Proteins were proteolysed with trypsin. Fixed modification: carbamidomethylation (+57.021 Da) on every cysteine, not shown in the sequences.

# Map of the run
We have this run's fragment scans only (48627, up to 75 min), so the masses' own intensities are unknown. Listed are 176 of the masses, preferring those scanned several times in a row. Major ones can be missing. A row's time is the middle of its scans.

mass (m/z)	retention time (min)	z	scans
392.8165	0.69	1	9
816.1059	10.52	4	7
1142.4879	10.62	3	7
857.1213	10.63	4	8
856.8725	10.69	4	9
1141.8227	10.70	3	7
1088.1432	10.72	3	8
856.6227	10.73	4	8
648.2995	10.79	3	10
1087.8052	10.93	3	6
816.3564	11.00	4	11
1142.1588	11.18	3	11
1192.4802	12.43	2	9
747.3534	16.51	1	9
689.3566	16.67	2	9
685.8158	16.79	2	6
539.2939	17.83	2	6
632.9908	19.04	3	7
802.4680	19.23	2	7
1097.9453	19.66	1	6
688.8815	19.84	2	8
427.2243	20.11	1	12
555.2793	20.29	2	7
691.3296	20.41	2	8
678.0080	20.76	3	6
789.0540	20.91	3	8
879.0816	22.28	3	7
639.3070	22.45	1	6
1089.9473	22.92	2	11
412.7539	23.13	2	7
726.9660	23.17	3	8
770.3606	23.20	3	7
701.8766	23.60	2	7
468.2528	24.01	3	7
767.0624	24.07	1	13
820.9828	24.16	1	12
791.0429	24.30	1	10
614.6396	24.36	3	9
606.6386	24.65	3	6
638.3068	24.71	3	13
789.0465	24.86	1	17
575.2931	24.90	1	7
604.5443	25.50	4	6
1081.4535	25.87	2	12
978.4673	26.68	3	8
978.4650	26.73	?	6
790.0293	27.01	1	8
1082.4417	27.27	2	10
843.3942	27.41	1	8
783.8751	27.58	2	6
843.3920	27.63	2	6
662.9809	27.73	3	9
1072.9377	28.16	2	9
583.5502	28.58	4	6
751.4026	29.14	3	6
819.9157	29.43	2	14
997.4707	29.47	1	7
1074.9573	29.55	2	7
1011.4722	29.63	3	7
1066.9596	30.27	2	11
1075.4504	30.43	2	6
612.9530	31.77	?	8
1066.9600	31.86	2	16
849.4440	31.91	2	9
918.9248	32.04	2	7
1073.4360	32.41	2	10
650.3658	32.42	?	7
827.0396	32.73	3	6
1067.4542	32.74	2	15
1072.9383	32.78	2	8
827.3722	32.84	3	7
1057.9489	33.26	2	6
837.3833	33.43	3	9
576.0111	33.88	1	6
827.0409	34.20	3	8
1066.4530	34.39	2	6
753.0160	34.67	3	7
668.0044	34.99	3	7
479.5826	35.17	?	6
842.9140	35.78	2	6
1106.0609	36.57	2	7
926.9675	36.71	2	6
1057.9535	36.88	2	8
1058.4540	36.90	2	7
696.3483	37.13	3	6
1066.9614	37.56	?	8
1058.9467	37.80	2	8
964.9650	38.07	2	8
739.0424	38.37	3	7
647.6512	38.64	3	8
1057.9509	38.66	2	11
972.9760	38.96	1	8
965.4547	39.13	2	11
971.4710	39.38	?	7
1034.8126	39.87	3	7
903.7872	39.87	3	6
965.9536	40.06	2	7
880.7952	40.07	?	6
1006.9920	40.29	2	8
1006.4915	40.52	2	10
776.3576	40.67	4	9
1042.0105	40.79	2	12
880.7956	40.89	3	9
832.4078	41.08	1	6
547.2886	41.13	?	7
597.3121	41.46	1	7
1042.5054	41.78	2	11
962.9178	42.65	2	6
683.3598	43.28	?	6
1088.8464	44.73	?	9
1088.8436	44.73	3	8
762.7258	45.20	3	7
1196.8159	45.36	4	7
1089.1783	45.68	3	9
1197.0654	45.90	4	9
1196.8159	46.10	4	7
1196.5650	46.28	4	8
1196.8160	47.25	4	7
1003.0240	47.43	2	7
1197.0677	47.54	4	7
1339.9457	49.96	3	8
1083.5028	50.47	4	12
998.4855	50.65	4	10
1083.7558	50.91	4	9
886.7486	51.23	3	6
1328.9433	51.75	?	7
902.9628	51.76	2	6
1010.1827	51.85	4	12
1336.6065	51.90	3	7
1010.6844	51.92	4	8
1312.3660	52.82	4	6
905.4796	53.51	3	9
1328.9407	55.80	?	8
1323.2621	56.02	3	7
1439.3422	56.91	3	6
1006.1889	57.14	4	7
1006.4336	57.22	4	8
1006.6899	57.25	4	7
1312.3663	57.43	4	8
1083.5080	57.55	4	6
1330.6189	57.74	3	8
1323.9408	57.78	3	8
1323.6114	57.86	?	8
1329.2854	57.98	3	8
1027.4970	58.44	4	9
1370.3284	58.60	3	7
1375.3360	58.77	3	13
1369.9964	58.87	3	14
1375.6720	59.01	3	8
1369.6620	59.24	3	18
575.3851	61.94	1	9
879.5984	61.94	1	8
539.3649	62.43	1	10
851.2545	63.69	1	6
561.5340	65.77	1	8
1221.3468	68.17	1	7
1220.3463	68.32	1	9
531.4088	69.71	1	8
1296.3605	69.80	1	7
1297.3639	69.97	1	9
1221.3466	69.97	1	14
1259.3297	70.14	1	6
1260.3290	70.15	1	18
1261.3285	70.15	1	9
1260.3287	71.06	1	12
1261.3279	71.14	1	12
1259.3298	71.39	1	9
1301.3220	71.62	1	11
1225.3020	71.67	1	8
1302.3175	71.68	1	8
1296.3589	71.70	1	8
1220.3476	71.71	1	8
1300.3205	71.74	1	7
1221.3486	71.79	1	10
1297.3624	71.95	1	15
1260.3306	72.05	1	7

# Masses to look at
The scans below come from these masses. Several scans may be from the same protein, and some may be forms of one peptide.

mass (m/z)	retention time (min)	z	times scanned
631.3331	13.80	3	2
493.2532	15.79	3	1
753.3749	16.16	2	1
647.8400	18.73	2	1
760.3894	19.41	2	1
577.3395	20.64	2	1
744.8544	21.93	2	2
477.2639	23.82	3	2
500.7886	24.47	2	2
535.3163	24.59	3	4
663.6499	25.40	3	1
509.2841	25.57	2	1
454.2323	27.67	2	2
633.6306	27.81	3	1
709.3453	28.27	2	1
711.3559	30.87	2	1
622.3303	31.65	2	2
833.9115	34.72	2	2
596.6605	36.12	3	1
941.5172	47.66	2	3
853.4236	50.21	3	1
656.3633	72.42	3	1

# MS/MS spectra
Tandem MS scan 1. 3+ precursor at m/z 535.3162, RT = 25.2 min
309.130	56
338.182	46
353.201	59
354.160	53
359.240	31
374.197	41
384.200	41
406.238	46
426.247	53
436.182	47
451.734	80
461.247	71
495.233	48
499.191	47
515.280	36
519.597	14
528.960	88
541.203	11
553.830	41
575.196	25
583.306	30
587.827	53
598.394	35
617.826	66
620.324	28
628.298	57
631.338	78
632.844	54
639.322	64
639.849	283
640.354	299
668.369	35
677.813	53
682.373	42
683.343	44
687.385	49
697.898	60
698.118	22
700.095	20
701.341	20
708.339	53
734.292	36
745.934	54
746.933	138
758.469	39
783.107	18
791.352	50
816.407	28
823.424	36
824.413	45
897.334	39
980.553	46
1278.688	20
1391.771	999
Fragment assignments: 583.31 y9++ | 631.34 y10-NH3++ | 639.85 y10++ | 640.35 y10++ M+1 | 687.39 y11-H2O++ | 1278.69 y10 | 1391.77 y11
Call: LVILDYIIRNTDR
Estimated probability: 0.35

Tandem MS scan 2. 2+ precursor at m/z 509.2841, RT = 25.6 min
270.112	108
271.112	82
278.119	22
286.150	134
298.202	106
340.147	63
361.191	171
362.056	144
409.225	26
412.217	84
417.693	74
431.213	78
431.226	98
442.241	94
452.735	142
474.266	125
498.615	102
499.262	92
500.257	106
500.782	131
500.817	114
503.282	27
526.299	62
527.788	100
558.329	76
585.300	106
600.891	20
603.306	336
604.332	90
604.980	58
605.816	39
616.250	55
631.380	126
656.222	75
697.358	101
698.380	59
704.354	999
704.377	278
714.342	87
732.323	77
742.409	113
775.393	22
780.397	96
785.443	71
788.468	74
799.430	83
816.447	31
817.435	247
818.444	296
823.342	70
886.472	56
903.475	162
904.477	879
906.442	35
Fragment assignments: 286.15 y2-H2O | 409.23 y7++ | 431.21 int. SITE | 452.74 y8++ | 474.27 y4 | 585.30 y5-H2O | 603.31 y5 | 704.35 y6 | 799.43 y7-H2O | 817.44 y7 | 886.47 y8-H2O | 904.48 y8
Call: ISITEGIER
Estimated probability: 0.90

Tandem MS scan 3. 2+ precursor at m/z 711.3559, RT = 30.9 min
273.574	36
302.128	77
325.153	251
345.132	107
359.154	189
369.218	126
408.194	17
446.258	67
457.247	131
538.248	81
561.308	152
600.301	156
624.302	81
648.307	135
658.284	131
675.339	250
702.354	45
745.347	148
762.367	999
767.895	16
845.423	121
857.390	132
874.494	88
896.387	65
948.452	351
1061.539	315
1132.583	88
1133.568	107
Fragment assignments: 648.31 y6 | 702.35 parent-H2O++ | 762.37 y7 | 948.45 b9 | 1061.54 y10
Call: LSCSVLNSSPAMR
Estimated probability: 0.50

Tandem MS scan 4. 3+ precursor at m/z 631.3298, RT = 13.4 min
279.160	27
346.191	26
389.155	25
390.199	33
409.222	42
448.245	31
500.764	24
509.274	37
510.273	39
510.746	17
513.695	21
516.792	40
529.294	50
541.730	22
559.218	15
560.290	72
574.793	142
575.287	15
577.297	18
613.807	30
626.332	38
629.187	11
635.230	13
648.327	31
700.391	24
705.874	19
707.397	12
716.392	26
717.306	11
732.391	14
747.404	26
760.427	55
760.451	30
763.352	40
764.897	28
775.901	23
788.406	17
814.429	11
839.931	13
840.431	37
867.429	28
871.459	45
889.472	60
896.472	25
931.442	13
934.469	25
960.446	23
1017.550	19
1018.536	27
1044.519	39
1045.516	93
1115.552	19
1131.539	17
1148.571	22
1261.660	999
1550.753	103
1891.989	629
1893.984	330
Fragment assignments: -
Call: not identified

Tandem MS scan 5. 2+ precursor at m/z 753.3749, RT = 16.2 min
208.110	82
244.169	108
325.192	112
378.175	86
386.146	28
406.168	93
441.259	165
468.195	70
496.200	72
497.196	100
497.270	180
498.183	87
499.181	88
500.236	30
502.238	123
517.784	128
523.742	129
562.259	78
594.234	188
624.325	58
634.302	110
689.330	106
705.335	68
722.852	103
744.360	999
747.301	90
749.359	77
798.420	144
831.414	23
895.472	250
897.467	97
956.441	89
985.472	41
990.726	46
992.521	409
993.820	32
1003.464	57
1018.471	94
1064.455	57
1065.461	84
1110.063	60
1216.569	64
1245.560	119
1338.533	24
Fragment assignments: 208.11 b2-H2O | 244.17 y2 | 386.15 b3 | 496.20 b4-H2O | 594.23 b5-NH3 | 689.33 y12++ | 744.36 parent-H2O++ | 798.42 y7 | 895.47 y8 | 992.52 y9 | 1064.46 b9 | 1245.56 b11-NH3
Call: QPCQPPPVCPTPK
Estimated probability: 0.90

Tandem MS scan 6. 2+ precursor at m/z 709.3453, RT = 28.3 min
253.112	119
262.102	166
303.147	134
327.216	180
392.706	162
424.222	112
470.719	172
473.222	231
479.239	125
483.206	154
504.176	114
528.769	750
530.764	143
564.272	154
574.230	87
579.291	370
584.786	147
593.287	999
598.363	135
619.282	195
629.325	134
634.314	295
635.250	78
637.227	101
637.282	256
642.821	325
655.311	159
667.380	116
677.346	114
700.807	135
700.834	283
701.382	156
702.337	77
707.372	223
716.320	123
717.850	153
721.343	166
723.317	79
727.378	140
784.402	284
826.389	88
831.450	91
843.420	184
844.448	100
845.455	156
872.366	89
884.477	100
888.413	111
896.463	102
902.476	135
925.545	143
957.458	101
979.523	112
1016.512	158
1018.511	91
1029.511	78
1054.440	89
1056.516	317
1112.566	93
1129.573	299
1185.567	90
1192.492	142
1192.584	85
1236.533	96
Fragment assignments: 470.72 b8-NH3++ | 479.24 b8++ | 528.77 b9++ | 574.23 b5 | 584.79 b10-NH3++ | 593.29 b10++ | 629.33 y11++ | 634.31 b11-NH3++ | 642.82 b11++ | 700.83 parent-NH3++ | 826.39 b7-NH3 | 843.42 b7 | 844.45 y7 | 957.46 b8 | 1016.51 y9 | 1056.52 b9 | 1112.57 y10-NH3 | 1129.57 y10 | 1185.57 b10
Call: CQLGDRLNVEVD
Estimated probability: 0.99

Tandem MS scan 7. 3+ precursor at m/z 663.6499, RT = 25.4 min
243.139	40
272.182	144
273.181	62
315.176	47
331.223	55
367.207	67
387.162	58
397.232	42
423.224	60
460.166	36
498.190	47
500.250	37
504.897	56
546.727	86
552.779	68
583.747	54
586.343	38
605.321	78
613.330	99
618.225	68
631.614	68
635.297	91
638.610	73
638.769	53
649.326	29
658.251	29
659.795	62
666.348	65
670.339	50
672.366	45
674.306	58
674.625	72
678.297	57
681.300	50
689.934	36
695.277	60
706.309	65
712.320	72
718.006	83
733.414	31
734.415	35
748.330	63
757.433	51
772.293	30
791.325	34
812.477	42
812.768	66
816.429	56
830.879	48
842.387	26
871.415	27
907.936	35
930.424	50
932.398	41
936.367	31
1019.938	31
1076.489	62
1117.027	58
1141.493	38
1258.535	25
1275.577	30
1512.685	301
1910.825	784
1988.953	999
Fragment assignments: 367.21 y6++ | 552.78 y9++ | 605.32 y5 | 658.25 b5 | 666.35 y11++ | 733.41 y6 | 772.29 b6
Call: (pyro)-QCEKENLGWQKLESEK
Estimated probability: 0.50
Another precursor seems to contribute: IWAELQPDADPHGRDEEGGASTSGR (4+), giving 500.25 b4 | 613.33 b5 | 1512.69 y15 | 1910.83 y19

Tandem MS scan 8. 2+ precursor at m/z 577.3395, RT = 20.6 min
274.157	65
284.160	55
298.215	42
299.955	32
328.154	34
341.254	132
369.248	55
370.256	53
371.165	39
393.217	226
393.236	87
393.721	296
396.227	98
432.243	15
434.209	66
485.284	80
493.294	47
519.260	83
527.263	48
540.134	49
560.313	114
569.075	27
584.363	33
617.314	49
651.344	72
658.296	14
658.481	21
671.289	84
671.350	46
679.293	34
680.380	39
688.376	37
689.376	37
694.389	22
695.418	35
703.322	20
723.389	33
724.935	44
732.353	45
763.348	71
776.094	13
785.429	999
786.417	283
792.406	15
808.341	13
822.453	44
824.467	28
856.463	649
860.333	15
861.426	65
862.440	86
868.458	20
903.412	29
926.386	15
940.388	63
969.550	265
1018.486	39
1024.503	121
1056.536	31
Fragment assignments: -
Call: no peptide assigned

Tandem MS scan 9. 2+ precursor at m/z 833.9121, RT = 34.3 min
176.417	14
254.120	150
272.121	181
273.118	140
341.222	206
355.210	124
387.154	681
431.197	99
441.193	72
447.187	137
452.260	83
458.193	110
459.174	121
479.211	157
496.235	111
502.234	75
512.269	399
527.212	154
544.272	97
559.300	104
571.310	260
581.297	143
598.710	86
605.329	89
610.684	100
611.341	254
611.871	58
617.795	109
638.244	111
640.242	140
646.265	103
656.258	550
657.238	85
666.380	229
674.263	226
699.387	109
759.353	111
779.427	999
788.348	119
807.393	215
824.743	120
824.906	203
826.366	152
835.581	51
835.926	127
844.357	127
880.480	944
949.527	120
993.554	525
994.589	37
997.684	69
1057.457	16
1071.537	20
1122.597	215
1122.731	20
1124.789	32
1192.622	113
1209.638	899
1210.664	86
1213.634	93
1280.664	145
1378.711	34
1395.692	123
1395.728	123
Fragment assignments: 458.19 b5 | 527.21 b6-H2O | 605.33 y10++ | 646.27 a7 | 656.26 b7-H2O | 674.26 b7 | 824.91 parent-H2O++ | 880.48 y7 | 993.55 y8 | 1122.60 y9 | 1192.62 y10-NH3 | 1209.64 y10
Call: LDDGGSEIINYTLEK
Estimated probability: 0.40

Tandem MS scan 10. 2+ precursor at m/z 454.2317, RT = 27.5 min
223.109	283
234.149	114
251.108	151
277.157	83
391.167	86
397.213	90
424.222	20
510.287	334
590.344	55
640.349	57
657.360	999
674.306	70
Fragment assignments: -
Call: unidentified

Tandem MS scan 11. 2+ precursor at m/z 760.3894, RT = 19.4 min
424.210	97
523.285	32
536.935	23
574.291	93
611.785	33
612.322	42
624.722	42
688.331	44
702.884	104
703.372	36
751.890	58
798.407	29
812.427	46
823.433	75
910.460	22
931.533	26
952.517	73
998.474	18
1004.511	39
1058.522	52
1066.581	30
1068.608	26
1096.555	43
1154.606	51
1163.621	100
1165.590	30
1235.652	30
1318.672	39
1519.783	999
Fragment assignments: 823.43 y7 | 910.46 b7 | 1096.56 y9
Call: LYFWSGRDGYKK
Estimated probability: 0.75

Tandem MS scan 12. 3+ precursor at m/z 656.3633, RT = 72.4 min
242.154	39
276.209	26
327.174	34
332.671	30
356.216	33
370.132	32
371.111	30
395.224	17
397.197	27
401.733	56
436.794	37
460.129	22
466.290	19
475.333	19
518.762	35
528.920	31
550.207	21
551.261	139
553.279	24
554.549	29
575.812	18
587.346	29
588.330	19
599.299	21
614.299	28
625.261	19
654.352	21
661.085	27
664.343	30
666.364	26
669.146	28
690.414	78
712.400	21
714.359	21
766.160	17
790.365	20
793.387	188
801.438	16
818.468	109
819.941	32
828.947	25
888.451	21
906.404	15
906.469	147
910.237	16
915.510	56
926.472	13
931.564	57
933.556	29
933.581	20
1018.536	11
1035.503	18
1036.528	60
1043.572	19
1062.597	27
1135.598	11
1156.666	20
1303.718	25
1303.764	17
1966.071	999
Fragment assignments: 332.67 b6++ | 356.22 int. LEI | 397.20 b7++ | 466.29 y8++ | 475.33 y4 | 551.26 b5 | 587.35 y10++ | 664.34 b6 | 690.41 y6 | 793.39 b7 | 801.44 y7-NH3 | 818.47 y7 | 888.45 b8-H2O | 906.47 b8 | 931.56 y8 | 1035.50 b9 | 1043.57 y9-NH3 | 1156.67 y10-NH3 | 1966.07 parent
Call: HGVQELEIELQSQLSKK via the M+1 peak
Estimated probability: 0.90

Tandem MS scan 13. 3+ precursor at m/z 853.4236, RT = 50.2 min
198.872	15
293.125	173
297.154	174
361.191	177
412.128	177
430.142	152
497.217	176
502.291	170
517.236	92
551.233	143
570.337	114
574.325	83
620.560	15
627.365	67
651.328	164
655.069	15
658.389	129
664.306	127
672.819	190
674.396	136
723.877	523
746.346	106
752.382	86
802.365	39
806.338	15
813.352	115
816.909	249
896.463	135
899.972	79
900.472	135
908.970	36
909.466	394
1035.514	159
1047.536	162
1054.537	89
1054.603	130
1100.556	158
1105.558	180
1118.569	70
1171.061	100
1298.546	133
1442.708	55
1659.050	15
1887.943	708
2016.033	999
Fragment assignments: 412.13 b4-H2O | 430.14 b4 | 723.88 y13++ | 816.91 y15++ | 899.97 y17-H2O++ | 900.47 y17-H2O++ M+1 | 908.97 y17++ | 1171.06 b22++ | 2016.03 y19
Call: (pyro)-QCASLQAAIADAEQRGEMALKDAK
Estimated probability: 0.90

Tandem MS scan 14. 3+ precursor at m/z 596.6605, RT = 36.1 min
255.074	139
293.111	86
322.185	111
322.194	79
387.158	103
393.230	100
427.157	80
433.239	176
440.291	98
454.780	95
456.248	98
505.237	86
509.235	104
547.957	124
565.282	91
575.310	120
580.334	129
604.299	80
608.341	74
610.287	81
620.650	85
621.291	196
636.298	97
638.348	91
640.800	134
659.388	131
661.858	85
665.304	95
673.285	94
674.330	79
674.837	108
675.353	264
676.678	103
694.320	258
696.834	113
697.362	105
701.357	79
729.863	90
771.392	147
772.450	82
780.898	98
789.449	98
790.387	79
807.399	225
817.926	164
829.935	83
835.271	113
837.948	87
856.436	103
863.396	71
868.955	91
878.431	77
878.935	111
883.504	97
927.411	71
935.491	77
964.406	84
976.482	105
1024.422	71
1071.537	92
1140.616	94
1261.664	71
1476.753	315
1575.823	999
Fragment assignments: 322.19 y2 | 440.29 b4 | 456.25 int. VQID | 674.84 y12++ | 694.32 y6 | 729.86 y13-H2O++ | 790.39 y7-NH3 | 807.40 y7 | 837.95 y15++ | 935.49 y8 | 1476.75 y13 | 1575.82 y14
Call: LVVQIDNAKLAADDFR
Estimated probability: 0.99

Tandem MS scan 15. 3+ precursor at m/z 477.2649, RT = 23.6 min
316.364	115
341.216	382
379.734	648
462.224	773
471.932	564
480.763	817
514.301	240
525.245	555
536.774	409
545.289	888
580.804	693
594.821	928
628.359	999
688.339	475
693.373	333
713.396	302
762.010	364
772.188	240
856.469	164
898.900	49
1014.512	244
Fragment assignments: 341.22 b3 | 379.73 y6++ | 480.76 y8++ | 514.30 y4-NH3 | 536.77 y9-NH3++ | 545.29 y9++ | 594.82 y10++ | 628.36 y5-NH3 | 856.47 y7-NH3
Call: QLVESDINSLRR
Estimated probability: 0.90

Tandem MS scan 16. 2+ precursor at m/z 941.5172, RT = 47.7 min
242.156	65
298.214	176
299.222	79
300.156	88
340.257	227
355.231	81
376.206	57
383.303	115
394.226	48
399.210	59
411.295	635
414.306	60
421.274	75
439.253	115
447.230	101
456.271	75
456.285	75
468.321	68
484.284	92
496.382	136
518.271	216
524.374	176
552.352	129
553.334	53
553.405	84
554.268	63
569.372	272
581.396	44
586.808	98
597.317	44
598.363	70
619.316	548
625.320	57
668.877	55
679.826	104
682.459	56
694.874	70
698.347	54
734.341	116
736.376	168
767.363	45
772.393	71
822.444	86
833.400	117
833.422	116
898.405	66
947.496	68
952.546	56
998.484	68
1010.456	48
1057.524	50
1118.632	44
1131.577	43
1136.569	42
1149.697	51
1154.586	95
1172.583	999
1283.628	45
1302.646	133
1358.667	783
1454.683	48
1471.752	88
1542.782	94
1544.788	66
Fragment assignments: -
Call: unknown

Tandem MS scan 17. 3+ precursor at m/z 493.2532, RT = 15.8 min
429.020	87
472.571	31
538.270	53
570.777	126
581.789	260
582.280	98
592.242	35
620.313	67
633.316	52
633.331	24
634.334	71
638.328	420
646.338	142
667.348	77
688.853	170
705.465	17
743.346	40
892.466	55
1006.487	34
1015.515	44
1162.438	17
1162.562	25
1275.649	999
Fragment assignments: 570.78 b9++ | 638.33 y9++ | 688.85 y10++ | 1275.65 y9
Call: TTMHVEVRWYR
Estimated probability: 0.80

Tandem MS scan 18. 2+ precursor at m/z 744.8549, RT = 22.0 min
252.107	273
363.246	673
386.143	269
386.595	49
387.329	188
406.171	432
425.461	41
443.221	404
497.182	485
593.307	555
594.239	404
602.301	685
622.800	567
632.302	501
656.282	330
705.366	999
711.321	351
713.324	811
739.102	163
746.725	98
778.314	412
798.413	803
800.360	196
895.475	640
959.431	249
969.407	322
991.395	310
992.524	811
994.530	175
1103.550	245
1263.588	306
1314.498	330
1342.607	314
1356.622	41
Against scan 5, this peptide measures about 17.04 Da lighter. The peaks in common include that scan's y7, y8 and y9.
Fragment assignments: 497.18 b4 | 594.24 b5 | 602.30 y5 | 632.30 y11-NH3++ | 798.41 y7 | 895.48 y8 | 992.52 y9 | 1103.55 y10-NH3 | 1263.59 y11-NH3 | 1342.61 b12
Call: (pyro)-QPCQPPPVCPTPK
Estimated probability: 0.90

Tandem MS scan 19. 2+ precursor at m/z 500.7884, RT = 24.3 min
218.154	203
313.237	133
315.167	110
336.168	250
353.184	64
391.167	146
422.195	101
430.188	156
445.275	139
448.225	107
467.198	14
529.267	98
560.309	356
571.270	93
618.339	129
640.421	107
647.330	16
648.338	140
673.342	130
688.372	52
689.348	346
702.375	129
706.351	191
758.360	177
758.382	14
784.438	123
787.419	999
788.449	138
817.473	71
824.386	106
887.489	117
Fragment assignments: 218.15 y2 | 315.17 y3-NH3 | 336.17 y6-H2O++ | 430.19 y4-NH3 | 560.31 y5 | 689.35 y6 | 887.49 y8
Call: LVVEIDNAK
Estimated probability: 0.75

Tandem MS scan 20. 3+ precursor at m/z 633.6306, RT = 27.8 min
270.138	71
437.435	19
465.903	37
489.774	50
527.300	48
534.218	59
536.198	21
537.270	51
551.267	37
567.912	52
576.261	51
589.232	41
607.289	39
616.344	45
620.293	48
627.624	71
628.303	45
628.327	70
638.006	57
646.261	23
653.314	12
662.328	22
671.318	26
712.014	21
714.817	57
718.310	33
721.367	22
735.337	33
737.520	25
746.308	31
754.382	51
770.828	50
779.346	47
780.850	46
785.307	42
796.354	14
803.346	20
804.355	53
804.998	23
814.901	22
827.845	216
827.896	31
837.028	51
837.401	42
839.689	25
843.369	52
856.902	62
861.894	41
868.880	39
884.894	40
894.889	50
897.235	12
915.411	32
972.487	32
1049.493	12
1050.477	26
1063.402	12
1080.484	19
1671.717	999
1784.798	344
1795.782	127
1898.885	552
Fragment assignments: -
Call: unassigned

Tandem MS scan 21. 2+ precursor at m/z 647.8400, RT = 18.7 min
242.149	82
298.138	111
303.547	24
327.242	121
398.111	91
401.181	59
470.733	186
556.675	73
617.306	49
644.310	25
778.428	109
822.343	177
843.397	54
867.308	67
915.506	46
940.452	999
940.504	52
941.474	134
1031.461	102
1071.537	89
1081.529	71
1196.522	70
Fragment assignments: 242.15 b2 | 327.24 a3 | 470.73 y8++ | 843.40 y7 | 940.45 y8
Call: IQLPARGHDCK
Estimated probability: 0.60

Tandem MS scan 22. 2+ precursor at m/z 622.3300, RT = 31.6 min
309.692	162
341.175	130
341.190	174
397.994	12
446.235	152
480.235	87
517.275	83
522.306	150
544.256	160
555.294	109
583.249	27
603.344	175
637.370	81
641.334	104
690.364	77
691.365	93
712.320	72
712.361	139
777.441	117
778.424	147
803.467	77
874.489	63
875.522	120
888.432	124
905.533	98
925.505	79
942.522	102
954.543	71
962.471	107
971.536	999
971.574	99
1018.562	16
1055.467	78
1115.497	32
Fragment assignments: 603.34 y5 | 641.33 b7 | 874.49 y8 | 971.54 y9
Call: SGQPLTGTNGRR
Estimated probability: 0.90

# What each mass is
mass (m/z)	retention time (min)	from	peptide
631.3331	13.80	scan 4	unknown
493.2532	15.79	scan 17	TTMHVEVRWYR (uncertain)
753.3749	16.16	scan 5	QPCQPPPVCPTPK
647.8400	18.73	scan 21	IQLPARGHDCK (uncertain)
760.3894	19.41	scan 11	LYFWSGRDGYKK (uncertain)
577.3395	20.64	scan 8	unknown
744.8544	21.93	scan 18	(pyro)-QPCQPPPVCPTPK
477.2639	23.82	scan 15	QLVESDINSLRR
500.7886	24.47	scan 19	LVVEIDNAK (uncertain)
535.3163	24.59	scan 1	LVILDYIIRNTDR (only a guess)
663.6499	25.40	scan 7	(pyro)-QCEKENLGWQKLESEK (only a guess)
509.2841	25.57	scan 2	ISITEGIER
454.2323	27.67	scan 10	unknown
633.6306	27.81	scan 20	unknown
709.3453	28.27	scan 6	CQLGDRLNVEVD
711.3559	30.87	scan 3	LSCSVLNSSPAMR (uncertain)
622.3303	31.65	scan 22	SGQPLTGTNGRR
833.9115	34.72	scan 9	LDDGGSEIINYTLEK (only a guess)
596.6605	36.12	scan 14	LVVQIDNAKLAADDFR
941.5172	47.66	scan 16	unknown
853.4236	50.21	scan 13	(pyro)-QCASLQAAIADAEQRGEMALKDAK
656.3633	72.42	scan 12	HGVQELEIELQSQLSKK via the M+1 peak